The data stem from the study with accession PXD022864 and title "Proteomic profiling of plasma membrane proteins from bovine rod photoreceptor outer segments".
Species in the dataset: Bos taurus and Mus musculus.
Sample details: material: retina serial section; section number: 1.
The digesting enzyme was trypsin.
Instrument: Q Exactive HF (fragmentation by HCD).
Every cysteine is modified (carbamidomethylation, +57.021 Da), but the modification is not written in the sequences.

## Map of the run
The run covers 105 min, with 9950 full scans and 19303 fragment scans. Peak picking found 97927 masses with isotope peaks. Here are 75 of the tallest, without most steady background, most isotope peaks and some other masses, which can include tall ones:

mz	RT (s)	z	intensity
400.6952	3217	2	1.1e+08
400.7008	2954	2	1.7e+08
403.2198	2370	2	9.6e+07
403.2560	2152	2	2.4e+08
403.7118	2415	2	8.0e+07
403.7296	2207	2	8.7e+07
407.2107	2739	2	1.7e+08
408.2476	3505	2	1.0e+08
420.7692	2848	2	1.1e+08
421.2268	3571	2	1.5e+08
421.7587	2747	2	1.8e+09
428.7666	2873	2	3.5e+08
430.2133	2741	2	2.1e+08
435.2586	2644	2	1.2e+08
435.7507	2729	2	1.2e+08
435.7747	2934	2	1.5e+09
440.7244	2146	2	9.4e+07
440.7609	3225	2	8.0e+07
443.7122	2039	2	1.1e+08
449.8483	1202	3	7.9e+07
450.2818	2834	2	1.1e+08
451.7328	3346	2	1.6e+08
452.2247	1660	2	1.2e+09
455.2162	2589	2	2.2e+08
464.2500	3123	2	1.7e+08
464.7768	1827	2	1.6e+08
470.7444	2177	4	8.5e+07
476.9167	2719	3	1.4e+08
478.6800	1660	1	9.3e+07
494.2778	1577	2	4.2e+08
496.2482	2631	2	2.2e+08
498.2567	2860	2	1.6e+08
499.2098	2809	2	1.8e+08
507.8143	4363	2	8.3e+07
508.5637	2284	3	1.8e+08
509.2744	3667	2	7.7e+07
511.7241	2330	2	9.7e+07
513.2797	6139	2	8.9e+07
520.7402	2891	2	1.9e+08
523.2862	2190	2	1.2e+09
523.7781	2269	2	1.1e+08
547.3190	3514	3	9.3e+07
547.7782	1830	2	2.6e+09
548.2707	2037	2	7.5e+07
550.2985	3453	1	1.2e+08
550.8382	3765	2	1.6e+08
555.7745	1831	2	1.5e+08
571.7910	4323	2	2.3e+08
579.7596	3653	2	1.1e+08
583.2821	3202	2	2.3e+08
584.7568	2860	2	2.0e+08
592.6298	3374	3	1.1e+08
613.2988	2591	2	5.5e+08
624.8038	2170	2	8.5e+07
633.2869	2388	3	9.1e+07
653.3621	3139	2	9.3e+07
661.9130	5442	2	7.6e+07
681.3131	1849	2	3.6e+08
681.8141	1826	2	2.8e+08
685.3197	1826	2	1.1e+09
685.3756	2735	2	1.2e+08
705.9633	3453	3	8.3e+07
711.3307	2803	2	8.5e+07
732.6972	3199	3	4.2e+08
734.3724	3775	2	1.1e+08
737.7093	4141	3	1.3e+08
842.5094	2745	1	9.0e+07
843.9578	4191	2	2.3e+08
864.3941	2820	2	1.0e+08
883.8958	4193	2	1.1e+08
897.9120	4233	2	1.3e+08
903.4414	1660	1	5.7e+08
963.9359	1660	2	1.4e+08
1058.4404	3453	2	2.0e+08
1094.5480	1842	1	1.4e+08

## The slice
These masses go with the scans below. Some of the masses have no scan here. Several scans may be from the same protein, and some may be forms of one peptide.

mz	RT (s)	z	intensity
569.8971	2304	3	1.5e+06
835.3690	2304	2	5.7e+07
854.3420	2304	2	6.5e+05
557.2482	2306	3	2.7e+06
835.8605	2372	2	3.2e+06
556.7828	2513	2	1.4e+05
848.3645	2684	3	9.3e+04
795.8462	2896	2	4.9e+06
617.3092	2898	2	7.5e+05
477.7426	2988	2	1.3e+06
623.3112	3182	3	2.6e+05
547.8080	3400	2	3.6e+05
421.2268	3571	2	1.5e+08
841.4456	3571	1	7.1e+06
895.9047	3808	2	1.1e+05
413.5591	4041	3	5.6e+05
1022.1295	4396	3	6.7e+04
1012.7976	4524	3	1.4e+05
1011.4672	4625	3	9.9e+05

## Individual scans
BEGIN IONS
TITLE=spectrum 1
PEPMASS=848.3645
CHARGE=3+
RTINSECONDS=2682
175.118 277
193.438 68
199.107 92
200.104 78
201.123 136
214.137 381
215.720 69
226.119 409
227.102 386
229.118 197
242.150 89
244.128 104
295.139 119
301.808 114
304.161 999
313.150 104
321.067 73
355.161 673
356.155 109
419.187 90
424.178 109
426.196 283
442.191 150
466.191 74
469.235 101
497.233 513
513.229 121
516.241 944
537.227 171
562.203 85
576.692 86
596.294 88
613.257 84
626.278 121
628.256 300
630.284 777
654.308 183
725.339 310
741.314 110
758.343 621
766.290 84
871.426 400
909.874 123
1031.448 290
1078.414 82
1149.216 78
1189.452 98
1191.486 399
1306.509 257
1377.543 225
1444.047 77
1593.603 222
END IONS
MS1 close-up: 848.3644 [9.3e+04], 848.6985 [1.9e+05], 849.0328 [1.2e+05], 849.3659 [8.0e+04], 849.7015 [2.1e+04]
What each peak is: 175.118 -> y1; 199.107 -> internal EP-28; 200.104 -> internal QA; 201.123 -> a2; 226.119 -> internal PQ; 227.102 -> internal EP; 229.118 -> b2; 242.150 -> internal LQ; 295.139 -> internal PQS-18; 304.161 -> y2; 313.150 -> internal PQS; 321.067 -> internal CC; 355.161 -> internal PEQ; 419.187 -> y3; 426.196 -> internal PEQA; 442.191 -> internal PQSE; 497.233 -> internal PEQAA; 513.229 -> internal PQSEA; 516.241 -> y4; 613.257 -> y5-17; 628.256 -> internal PQSEAD; 630.284 -> y5; 654.308 -> b6; 725.339 -> b7; 741.314 -> y6-17; 758.343 -> y6; 871.426 -> y7; 909.874 -> y15^2; 1031.448 -> y8; 1191.486 -> y9; 1306.509 -> y10; 1377.543 -> y11; 1593.603 -> y13
Matches:
* VEPEQAAPQSEADCCLQNPDER (confident, 99%)

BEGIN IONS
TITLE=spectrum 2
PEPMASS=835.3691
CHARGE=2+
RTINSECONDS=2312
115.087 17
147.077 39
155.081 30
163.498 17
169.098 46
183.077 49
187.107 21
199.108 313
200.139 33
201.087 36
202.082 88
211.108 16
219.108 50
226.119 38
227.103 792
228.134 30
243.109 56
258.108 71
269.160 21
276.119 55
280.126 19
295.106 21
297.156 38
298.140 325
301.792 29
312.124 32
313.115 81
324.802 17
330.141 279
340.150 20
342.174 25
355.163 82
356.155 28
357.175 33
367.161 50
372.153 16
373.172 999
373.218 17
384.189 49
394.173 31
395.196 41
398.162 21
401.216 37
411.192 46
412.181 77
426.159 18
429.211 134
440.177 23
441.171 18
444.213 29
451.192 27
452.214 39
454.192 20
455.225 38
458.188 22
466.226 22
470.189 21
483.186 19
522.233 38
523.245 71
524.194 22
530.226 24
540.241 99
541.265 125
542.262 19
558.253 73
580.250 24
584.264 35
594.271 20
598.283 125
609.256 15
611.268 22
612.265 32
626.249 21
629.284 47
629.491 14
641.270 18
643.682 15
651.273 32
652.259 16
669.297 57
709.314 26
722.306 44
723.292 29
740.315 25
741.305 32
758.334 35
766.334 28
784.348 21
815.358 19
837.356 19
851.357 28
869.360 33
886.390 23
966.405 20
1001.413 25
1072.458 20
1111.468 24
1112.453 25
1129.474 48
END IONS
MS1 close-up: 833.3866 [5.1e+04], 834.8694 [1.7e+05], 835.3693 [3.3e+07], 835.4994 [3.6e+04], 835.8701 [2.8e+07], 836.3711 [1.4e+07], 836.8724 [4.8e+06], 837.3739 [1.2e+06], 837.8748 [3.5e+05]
What each peak is: 147.077 -> y2; 155.081 -> internal GP; 169.098 -> internal PA; 183.077 -> internal EA-18; 199.108 -> internal PE-28; 200.139 -> internal QV-28; 201.087 -> internal EA; 202.082 -> b2; 226.119 -> internal AGP; 227.103 -> internal PE; 228.134 -> internal QV; 243.109 -> internal NQ; 258.108 -> y3-18; 276.119 -> y3; 297.156 -> internal AGPA; 298.140 -> internal APE; 313.115 -> b3-17; 330.141 -> b3; 355.163 -> y4-18; 357.175 -> internal QVE; 373.172 -> y4; 395.196 -> internal PAPE; 401.216 -> a4; 412.181 -> b4-17; 429.211 -> b4; 444.213 -> y5; 523.245 -> y6-18; 540.241 -> b5-18; 541.265 -> y6; 558.253 -> b5; 598.283 -> y7; 612.265 -> b6-17; 629.284 -> b6; 740.315 -> b7-18; 741.305 -> b7-17; 758.334 -> b7; 766.334 -> y9-18; 784.348 -> y9; 815.358 -> b8; 869.360 -> b9-17; 886.390 -> b9; 1001.413 -> b10; 1072.458 -> b11; 1111.468 -> b12-18; 1112.453 -> b12-17; 1129.474 -> b12
Matches:
* SNQVEAEGADAGPAPEAG (confident, 99%)

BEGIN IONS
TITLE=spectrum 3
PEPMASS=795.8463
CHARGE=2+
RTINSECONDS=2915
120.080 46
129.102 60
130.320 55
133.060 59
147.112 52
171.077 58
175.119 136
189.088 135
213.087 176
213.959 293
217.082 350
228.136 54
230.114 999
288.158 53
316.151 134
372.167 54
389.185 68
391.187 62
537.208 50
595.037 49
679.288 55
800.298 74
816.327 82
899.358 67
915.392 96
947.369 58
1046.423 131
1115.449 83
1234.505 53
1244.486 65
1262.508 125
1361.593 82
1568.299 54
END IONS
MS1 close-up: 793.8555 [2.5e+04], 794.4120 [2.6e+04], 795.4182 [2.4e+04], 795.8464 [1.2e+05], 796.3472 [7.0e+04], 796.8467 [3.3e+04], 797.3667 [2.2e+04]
What each peak is: 120.080 -> immonium F; 133.060 -> y1; 189.088 -> a2; 213.087 -> y2-17; 217.082 -> b2; 230.114 -> y2; 288.158 -> a3; 316.151 -> b3; 372.167 -> internal SHF; 679.288 -> y12-17^2; 1115.449 -> b10; 1244.486 -> b11-18; 1262.508 -> b11; 1361.593 -> b12
Matches:
* SEVMNNSESHFVPN (probable, 90%)

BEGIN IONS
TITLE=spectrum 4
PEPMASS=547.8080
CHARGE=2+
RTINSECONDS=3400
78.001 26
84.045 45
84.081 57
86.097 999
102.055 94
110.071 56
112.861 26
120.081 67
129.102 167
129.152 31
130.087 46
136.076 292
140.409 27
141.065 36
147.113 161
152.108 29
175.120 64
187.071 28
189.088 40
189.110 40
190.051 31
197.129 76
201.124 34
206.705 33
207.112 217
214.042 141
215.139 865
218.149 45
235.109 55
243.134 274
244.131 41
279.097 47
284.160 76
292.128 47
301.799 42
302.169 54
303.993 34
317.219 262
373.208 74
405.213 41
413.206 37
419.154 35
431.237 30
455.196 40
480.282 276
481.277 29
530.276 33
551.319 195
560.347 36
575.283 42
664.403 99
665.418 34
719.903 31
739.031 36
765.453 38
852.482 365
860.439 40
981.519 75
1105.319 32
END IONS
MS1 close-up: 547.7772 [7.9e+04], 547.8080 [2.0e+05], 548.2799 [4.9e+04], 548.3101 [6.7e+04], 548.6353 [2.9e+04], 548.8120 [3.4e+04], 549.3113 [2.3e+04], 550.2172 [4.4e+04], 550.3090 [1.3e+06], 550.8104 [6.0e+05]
What each peak is: 84.045 -> immonium E-18; 84.081 -> immonium K-17; 86.097 -> immonium L/I; 102.055 -> immonium E; 129.102 -> y1-18; 130.087 -> y1-17; 136.076 -> immonium Y; 147.113 -> y1; 189.088 -> internal ST; 207.112 -> internal AY-28; 215.139 -> a2; 235.109 -> internal AY; 243.134 -> b2; 292.128 -> internal AYG; 302.169 -> a3; 317.219 -> y3; 373.208 -> internal STLA; 405.213 -> internal LAYG; 413.206 -> b4-18; 480.282 -> y4; 551.319 -> y5; 664.403 -> y6; 765.453 -> y7; 852.482 -> y8; 981.519 -> y9
Matches:
* LESTLAYGLK (confident, 99%)

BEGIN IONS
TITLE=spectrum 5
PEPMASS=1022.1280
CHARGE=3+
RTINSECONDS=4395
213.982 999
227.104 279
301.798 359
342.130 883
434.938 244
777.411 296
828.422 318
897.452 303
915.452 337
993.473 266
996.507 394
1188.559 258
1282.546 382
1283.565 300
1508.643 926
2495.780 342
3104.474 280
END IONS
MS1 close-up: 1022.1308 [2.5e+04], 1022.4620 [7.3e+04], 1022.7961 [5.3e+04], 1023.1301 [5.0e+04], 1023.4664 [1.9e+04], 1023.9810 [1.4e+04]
What each peak is: 342.130 -> internal PED; 777.411 -> y6; 828.422 -> b7; 897.452 -> b8-18; 915.452 -> b8; 993.473 -> y8; 996.507 -> b9-18; 1282.546 -> y10; 1508.643 -> y12
Matches:
* YLHTALESVSNPEDPECESEGW[Dioxidation]LLEK (unlikely, 35%)

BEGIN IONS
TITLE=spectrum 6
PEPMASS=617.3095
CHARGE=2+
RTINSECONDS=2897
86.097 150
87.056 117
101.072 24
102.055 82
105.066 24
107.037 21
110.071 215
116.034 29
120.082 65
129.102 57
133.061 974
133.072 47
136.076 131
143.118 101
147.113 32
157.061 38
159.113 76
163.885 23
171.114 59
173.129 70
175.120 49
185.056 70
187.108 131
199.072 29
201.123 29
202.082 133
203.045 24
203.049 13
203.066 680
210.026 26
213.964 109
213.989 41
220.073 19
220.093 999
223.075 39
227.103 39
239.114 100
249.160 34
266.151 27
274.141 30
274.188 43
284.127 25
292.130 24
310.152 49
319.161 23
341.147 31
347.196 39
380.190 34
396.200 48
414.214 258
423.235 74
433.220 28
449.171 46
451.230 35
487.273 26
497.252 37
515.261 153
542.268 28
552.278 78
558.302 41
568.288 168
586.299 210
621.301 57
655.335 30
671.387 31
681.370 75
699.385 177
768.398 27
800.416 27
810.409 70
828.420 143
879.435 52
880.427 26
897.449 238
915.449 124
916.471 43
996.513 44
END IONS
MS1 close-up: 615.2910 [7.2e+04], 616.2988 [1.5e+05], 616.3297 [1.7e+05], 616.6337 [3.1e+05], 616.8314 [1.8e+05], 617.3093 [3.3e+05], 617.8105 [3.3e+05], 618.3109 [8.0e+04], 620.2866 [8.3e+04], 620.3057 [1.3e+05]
What each peak is: 86.097 -> immonium L/I; 87.056 -> immonium N; 102.055 -> immonium E; 110.071 -> immonium H; 116.034 -> y1-17; 133.061 -> y1; 136.076 -> immonium Y; 159.113 -> internal SV-28; 187.108 -> internal SV; 202.082 -> y2-18; 203.066 -> y2-17; 220.093 -> y2; 239.114 -> internal HT; 249.160 -> a2; 274.141 -> internal SVS; 310.152 -> internal HTA; 319.161 -> y3; 396.200 -> b3-18; 414.214 -> b3; 423.235 -> internal LHTA; 497.252 -> b4-18; 515.261 -> b4; 558.302 -> a5; 568.288 -> b5-18; 586.299 -> b5; 671.387 -> a6; 681.370 -> b6-18; 699.385 -> b6; 810.409 -> b7-18; 828.420 -> b7; 897.449 -> b8-18; 915.449 -> b8; 996.513 -> b9-18
Matches:
* YLHTALESVSN (confident, 99%)

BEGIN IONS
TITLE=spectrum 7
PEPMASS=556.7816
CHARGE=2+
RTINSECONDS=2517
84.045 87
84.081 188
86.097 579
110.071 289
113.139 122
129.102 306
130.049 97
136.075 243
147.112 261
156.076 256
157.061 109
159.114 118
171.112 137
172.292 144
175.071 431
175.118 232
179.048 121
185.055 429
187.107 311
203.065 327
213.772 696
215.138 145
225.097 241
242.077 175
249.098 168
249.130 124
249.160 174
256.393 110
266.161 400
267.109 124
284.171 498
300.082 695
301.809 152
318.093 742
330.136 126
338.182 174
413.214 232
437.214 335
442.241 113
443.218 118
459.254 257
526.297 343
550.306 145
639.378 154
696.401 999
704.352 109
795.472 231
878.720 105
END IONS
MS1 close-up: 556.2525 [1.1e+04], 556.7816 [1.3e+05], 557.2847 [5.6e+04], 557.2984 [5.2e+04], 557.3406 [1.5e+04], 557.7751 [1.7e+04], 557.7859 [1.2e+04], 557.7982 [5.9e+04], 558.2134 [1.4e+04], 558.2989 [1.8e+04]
What each peak is: 84.045 -> immonium E-18; 84.081 -> immonium K-17; 86.097 -> immonium L/I; 110.071 -> immonium H; 129.102 -> y1-18; 147.112 -> y1; 171.112 -> internal GL; 175.071 -> a2; 185.055 -> b2-18; 203.065 -> b2; 249.098 -> internal EH-18; 266.161 -> y2-18; 267.109 -> internal EH; 284.171 -> y2; 300.082 -> b3-18; 318.093 -> b3; 413.214 -> y3; 526.297 -> y4; 639.378 -> y5; 696.401 -> y6; 795.472 -> y7
Matches:
* DSDVGLLEHK (confident, 99%)

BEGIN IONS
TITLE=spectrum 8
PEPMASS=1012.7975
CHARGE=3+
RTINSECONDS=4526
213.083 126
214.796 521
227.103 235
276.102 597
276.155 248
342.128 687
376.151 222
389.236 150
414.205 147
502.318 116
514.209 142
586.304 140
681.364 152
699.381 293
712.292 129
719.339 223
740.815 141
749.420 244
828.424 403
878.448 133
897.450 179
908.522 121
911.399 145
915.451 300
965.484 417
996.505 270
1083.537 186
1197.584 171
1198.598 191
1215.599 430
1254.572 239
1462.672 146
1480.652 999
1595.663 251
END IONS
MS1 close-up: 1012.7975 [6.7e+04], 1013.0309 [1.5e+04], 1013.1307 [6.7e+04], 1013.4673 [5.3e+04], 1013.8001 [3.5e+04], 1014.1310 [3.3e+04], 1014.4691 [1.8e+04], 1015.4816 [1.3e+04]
Compared with scan 6, this peptide measures about 1802.77 Da heavier. Recurring here: scan 6's b5, b6, b7 and b8.
What each peak is: 227.103 -> internal PE; 276.155 -> y2; 342.128 -> internal PED; 389.236 -> y3; 502.318 -> y4; 586.304 -> b5; 681.364 -> b6-18; 699.381 -> b6; 749.420 -> y6; 828.424 -> b7; 878.448 -> y7; 897.450 -> b8-18; 911.399 -> y15^2; 915.451 -> b8; 965.484 -> y8; 996.505 -> b9-18; 1083.537 -> b10-18; 1197.584 -> b11-18; 1198.598 -> b11-17; 1215.599 -> b11; 1254.572 -> y10; 1462.672 -> y12-18; 1480.652 -> y12; 1595.663 -> y13
Matches:
* YLHTALESVSNPEDPECESEGW[Trp->Kynurenin]LLEK (probable, 90%)

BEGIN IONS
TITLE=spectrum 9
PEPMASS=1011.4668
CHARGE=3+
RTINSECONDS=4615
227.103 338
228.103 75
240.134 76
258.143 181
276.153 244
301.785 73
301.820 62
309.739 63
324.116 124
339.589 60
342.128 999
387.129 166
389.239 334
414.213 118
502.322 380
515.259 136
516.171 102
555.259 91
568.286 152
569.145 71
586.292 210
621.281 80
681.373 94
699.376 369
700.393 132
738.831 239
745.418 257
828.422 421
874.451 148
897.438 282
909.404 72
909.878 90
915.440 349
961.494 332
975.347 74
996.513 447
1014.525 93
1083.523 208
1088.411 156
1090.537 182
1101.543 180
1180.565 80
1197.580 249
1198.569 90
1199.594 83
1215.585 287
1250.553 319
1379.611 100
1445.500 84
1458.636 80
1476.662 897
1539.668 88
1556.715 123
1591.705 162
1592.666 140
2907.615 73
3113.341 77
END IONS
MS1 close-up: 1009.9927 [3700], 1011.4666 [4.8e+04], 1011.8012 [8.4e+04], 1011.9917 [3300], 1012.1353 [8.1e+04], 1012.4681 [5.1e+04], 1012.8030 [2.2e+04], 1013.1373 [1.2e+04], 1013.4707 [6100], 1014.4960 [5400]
Relative to scan 8, the neutral mass is about 3.99 Da lighter. Shared peaks include scan 8's b5, b6, b7, b8, b11, y2, y3 and y4. Shifted by that mass: that scan's y6 to 745.418, y7 to 874.451, y8 to 961.494, y10 to 1250.553, y12 to 1476.662.
What each peak is: 227.103 -> internal PE; 258.143 -> y2-18; 276.153 -> y2; 324.116 -> internal PED-18; 342.128 -> internal PED; 387.129 -> internal PEC; 389.239 -> y3; 414.213 -> b3; 502.322 -> y4; 515.259 -> b4; 516.171 -> internal PECE; 568.286 -> b5-18; 586.292 -> b5; 681.373 -> b6-18; 699.376 -> b6; 738.831 -> y12^2; 745.418 -> y6; 828.422 -> b7; 874.451 -> y7; 897.438 -> b8-18; 909.404 -> y15^2; 915.440 -> b8; 961.494 -> y8; 996.513 -> b9-18; 1014.525 -> b9; 1090.537 -> y9; 1101.543 -> b10; 1197.580 -> b11-18; 1198.569 -> b11-17; 1215.585 -> b11; 1250.553 -> y10; 1379.611 -> y11; 1458.636 -> y12-18; 1476.662 -> y12; 1539.668 -> b14-17; 1556.715 -> b14; 1591.705 -> y13
Matches:
* YLHTALESVSNPEDPECESEGWLLEK (confident, 99%)

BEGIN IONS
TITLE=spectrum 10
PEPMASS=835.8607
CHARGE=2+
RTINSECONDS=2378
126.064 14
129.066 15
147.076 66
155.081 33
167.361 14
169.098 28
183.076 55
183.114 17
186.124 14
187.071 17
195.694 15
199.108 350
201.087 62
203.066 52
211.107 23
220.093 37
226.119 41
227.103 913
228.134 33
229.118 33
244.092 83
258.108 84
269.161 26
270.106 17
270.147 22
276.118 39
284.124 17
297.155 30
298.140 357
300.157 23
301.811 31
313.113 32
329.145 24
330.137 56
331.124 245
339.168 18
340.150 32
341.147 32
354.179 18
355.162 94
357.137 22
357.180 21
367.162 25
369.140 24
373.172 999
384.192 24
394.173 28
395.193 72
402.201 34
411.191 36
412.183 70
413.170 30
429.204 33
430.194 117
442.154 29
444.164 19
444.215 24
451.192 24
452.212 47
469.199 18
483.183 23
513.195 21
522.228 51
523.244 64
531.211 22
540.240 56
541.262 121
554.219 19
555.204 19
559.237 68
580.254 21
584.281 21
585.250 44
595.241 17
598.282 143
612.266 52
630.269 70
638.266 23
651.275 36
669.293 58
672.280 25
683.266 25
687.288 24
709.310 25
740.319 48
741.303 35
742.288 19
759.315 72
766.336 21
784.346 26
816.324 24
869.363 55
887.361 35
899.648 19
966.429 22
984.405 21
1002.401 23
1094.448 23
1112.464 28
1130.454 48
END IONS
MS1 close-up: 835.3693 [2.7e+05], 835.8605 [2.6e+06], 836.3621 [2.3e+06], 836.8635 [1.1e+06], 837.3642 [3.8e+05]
Relative to scan 2, the neutral mass is about 0.98 Da heavier. The peaks in common include that scan's y2, y3, y4, y5, y6, y7 and y9. Moved by the same mass: that scan's b2 to 203.066, b3 to 331.124, b4 to 430.194, b5 to 559.237, b6 to 630.269.
What each peak is: 129.066 -> y2-18; 147.076 -> y2; 155.081 -> internal GP; 169.098 -> internal PA; 183.076 -> internal EA-18; 187.071 -> internal EG; 199.108 -> internal PE-28; 201.087 -> internal EA; 203.066 -> b2; 211.107 -> internal VE-18; 226.119 -> internal AGP; 227.103 -> internal PE; 228.134 -> internal QV; 229.118 -> internal VE; 244.092 -> internal N[Deamidated]Q; 258.108 -> y3-18; 276.118 -> y3; 297.155 -> internal AGPA; 298.140 -> internal APE; 300.157 -> internal VEA; 313.113 -> b3-18; 329.145 -> internal AEGA; 331.124 -> b3; 341.147 -> internal DAGP; 355.162 -> y4-18; 373.172 -> y4; 395.193 -> internal PAPE; 402.201 -> a4; 412.183 -> b4-18; 413.170 -> b4-17; 430.194 -> b4; 444.215 -> y5; 523.244 -> y6-18; 541.262 -> y6; 559.237 -> b5; 598.282 -> y7; 612.266 -> b6-18; 630.269 -> b6; 741.303 -> b7-18; 742.288 -> b7-17; 759.315 -> b7; 766.336 -> y9-18; 784.346 -> y9; 869.363 -> b9-18; 1002.401 -> b10; 1130.454 -> b12
Matches:
* SN[Deamidated]QVEAEGADAGPAPEAG (probable, 95%)

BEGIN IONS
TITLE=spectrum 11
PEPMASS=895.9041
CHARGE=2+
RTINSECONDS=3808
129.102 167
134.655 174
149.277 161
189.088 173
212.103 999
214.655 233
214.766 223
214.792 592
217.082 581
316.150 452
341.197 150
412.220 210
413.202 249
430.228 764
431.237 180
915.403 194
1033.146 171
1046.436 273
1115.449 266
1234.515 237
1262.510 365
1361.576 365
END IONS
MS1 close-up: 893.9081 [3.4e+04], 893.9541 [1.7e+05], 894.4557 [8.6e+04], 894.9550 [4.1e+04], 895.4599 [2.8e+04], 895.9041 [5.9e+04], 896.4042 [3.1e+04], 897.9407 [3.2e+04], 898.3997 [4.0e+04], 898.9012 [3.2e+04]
Against scan 3, this peptide measures about 200.12 Da heavier. The peaks in common include scan 3's b2, b3, b10, b11 and b12. Shifted by that mass: scan 3's y2 to 430.228 (y4 here).
What each peak is: 189.088 -> a2; 212.103 -> internal PN; 217.082 -> b2; 316.150 -> b3; 412.220 -> y4-18; 413.202 -> y4-17; 430.228 -> y4; 1115.449 -> b10; 1234.515 -> a11; 1262.510 -> b11; 1361.576 -> b12
Matches:
* SEVMNNSESHFVPNSL (probable, 90%)

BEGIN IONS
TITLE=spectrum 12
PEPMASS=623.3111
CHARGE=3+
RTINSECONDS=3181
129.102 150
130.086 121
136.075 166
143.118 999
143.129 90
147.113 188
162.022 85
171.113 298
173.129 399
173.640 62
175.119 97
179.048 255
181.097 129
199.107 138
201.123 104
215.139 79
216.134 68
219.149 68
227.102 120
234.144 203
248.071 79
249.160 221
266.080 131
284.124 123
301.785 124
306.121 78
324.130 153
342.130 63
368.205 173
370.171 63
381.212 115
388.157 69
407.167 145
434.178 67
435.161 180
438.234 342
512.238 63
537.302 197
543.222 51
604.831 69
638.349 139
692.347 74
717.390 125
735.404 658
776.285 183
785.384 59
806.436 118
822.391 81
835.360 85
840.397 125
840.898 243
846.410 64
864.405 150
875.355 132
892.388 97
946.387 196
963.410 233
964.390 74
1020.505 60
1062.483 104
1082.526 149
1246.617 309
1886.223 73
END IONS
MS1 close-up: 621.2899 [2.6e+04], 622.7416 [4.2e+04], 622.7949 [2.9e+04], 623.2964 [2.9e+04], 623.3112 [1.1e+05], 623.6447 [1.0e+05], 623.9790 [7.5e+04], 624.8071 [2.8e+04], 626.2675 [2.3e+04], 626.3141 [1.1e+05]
What each peak is: 129.102 -> y1-18; 130.086 -> y1-17; 143.118 -> a2; 147.113 -> y1; 171.113 -> b2; 173.129 -> internal TV-28; 181.097 -> internal PT-18; 199.107 -> internal PT; 201.123 -> internal TV; 216.134 -> y2-18; 227.102 -> internal PE; 234.144 -> y2; 306.121 -> internal GEH-18; 324.130 -> internal GEH; 342.130 -> internal PED; 368.205 -> y7^2; 381.212 -> y3; 438.234 -> y4; 512.238 -> internal PEDVA; 537.302 -> y5; 638.349 -> y6; 692.347 -> y13^2; 717.390 -> y7-18; 735.404 -> y7; 785.384 -> y15^2; 806.436 -> y8; 840.397 -> y16-18^2; 840.898 -> y16-17^2; 946.387 -> b9-17; 963.410 -> b9; 1062.483 -> b10; 1246.617 -> y12
Matches:
* GIQGEHPEDVAPTVGFSK (confident, 99%)

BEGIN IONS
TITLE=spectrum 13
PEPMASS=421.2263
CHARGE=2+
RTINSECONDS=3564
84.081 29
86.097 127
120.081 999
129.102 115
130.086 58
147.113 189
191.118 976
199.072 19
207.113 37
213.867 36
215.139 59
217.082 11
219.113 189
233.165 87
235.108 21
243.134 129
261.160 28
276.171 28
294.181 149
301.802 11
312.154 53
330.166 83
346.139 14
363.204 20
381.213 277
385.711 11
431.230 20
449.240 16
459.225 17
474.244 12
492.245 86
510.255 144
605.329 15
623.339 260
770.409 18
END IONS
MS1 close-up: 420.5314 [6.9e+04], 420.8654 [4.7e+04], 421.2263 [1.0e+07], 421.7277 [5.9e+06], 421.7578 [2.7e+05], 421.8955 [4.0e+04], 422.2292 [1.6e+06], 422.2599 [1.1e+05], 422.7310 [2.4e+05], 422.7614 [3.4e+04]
What each peak is: 84.081 -> immonium K-17; 86.097 -> immonium L/I; 120.081 -> immonium F; 129.102 -> y1-18; 130.086 -> y1-17; 147.113 -> y1; 191.118 -> a2; 199.072 -> internal ES-18; 207.113 -> internal SF-28; 215.139 -> internal LE-28; 217.082 -> internal ES; 219.113 -> b2; 233.165 -> internal FL-28; 235.108 -> internal SF; 243.134 -> internal LE; 261.160 -> internal FL; 276.171 -> y2-18; 294.181 -> y2; 312.154 -> internal LES-18; 330.166 -> internal LES; 363.204 -> y3-18; 381.213 -> y3; 385.711 -> y6^2; 492.245 -> y4-18; 510.255 -> y4; 605.329 -> y5-18; 623.339 -> y5; 770.409 -> y6
Matches:
* AFLESFK (confident, 99%)

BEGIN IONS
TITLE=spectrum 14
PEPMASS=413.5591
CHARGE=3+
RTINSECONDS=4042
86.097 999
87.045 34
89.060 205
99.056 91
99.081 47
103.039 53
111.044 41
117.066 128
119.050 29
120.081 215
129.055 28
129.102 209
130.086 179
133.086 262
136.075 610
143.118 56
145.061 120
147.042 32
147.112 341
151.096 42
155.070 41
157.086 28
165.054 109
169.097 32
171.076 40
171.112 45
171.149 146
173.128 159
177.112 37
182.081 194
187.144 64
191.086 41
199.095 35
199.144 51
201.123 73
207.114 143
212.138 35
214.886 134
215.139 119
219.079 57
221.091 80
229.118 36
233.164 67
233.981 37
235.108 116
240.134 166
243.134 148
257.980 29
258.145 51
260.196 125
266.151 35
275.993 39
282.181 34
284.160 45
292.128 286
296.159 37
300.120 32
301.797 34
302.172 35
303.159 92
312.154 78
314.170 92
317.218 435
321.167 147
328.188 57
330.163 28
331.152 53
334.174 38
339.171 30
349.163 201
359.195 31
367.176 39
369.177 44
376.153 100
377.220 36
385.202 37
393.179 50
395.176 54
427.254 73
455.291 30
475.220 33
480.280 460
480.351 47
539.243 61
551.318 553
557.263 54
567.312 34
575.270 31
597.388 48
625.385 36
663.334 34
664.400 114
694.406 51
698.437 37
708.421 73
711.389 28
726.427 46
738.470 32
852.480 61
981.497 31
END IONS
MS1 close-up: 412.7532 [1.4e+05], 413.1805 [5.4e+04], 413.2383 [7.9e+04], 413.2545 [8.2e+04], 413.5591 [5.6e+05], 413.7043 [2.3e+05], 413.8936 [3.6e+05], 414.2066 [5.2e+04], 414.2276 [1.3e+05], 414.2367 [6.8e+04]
Relative to scan 4, the neutral mass is about 144.05 Da heavier. The peaks in common include that scan's y1, y3, y4, y5, y6 and y8.
What each peak is: 86.097 -> immonium L/I; 117.066 -> a2; 129.102 -> y1-18; 130.086 -> y1-17; 136.075 -> immonium Y; 143.118 -> internal GL-28; 145.061 -> b2; 147.112 -> y1; 171.112 -> internal GL; 173.128 -> internal SL-28; 187.144 -> internal TL-28; 201.123 -> internal SL; 207.114 -> internal AY-28; 215.139 -> internal TL; 221.091 -> internal YG; 235.108 -> internal AY; 240.134 -> b3-18; 243.134 -> internal LE; 258.145 -> b3; 260.196 -> y2; 284.160 -> internal STL-18; 292.128 -> internal AYG; 302.172 -> internal STL; 312.154 -> internal SLE-18; 317.218 -> y3; 330.163 -> internal SLE; 334.174 -> internal YGL; 369.177 -> b4-18; 480.280 -> y4; 551.318 -> y5; 575.270 -> b6; 664.400 -> y6; 852.480 -> y8
Matches:
* GSLESTLAYGLK (confident, 99%)

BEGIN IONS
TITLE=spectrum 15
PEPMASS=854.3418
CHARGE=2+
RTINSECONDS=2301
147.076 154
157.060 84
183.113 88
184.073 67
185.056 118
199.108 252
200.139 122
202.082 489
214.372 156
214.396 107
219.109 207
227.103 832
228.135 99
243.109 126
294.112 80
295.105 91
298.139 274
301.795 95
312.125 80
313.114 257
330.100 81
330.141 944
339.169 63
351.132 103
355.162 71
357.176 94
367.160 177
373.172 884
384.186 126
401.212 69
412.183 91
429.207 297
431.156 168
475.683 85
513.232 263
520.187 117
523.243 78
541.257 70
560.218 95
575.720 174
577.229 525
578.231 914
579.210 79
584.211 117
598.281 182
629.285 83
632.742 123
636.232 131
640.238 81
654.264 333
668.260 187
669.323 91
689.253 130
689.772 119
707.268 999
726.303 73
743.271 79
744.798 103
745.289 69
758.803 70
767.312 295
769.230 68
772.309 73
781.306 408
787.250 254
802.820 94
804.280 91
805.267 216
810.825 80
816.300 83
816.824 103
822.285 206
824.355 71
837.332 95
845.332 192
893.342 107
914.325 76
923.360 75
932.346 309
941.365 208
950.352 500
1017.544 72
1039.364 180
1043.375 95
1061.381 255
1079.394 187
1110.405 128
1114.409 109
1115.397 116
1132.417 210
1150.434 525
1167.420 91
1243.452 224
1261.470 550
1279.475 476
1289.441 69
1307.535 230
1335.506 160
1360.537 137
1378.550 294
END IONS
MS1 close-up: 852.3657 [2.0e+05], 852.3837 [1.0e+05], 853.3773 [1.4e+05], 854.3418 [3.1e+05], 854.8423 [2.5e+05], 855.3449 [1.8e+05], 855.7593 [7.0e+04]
Compared with scan 2, this peptide measures about 37.95 Da heavier. Shared peaks include that scan's b2, b3, b4, b6, y2, y4, y6 and y7. Moved by the same mass: scan 2's b10 to 1039.364, b11 to 1110.405, b12 to 1167.420, y9 to 822.285.
What each peak is: 147.076 -> y2; 184.073 -> b2-18; 185.056 -> b2-17; 199.108 -> internal PE-28; 200.139 -> internal QV-28; 202.082 -> b2; 227.103 -> internal PE; 228.135 -> internal QV; 243.109 -> internal NQ; 298.139 -> internal APE; 312.125 -> b3-18; 313.114 -> b3-17; 330.141 -> b3; 355.162 -> y4-18; 357.176 -> internal QVE; 373.172 -> y4; 401.212 -> a4; 412.183 -> b4-17; 429.207 -> b4; 523.243 -> y6-18; 541.257 -> y6; 598.281 -> y7; 629.285 -> b6; 669.323 -> y8; 804.280 -> y9-18; 822.285 -> y9; 845.332 -> p-18^2; 893.342 -> y10; 932.346 -> y11-18; 950.352 -> y11; 1039.364 -> b10; 1061.381 -> y12-18; 1079.394 -> y12; 1110.405 -> b11; 1132.417 -> y13-18; 1150.434 -> y13; 1167.420 -> b12; 1261.470 -> y14-18; 1279.475 -> y14; 1335.506 -> b14; 1360.537 -> y15-18; 1378.550 -> y15
Matches:
* SNQVEAEGADAGPAPEAG with a calcium ion in place of two protons (+37.947 Da) (unlocalised) (probable, 90%)

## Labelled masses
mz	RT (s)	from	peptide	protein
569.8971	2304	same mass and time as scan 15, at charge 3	SNQVEAEGADAGPAPEAG plus a calcium ion in place of two protons (+37.947 Da), site not determined	Prph2
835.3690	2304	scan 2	SNQVEAEGADAGPAPEAG	Prph2
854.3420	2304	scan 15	SNQVEAEGADAGPAPEAG with a calcium ion in place of two protons (+37.947 Da); the site is not settled	Prph2
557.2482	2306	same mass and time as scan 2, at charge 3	SNQVEAEGADAGPAPEAG	Prph2
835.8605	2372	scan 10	SN[Deamidated]QVEAEGADAGPAPEAG	Prph2
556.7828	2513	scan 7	DSDVGLLEHK	Arl13b
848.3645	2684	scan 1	VEPEQAAPQSEADCCLQNPDER	Arl13b
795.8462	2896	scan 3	SEVMNNSESHFVPN	Prph2
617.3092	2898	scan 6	YLHTALESVSN	Prph2
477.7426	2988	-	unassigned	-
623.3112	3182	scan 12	GIQGEHPEDVAPTVGFSK	Arl13b
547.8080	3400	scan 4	LESTLAYGLK	Prph2
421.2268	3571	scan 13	AFLESFK	Prph2
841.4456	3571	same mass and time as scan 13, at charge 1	AFLESFK	Prph2
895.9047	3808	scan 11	SEVMNNSESHFVPNSL	Prph2
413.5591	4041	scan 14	GSLESTLAYGLK	Prph2
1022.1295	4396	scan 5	YLHTALESVSNPEDPECESEGW[Dioxidation]LLEK (only a guess)	Prph2, if the peptide is right
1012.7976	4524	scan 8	YLHTALESVSNPEDPECESEGW[Trp->Kynurenin]LLEK	Prph2
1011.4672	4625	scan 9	YLHTALESVSNPEDPECESEGWLLEK	Prph2

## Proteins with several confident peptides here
- Scans 1, 7 and 12: 3 peptides of ADP-ribosylation factor-like protein 13B (Arl13b, Q640N2). These scans cover residues 40-57 and 282-313 of its 427 residues.
- Scans 2, 3, 4, 6, 8, 9, 10, 11, 13, 14 and 15: 8 peptides of Peripherin-2 (Prph2, P15499). These scans cover residues 49-64, 124-135, 285-310, 318-324 and 329-346 of its 346 residues. Scan 5 may belong here too.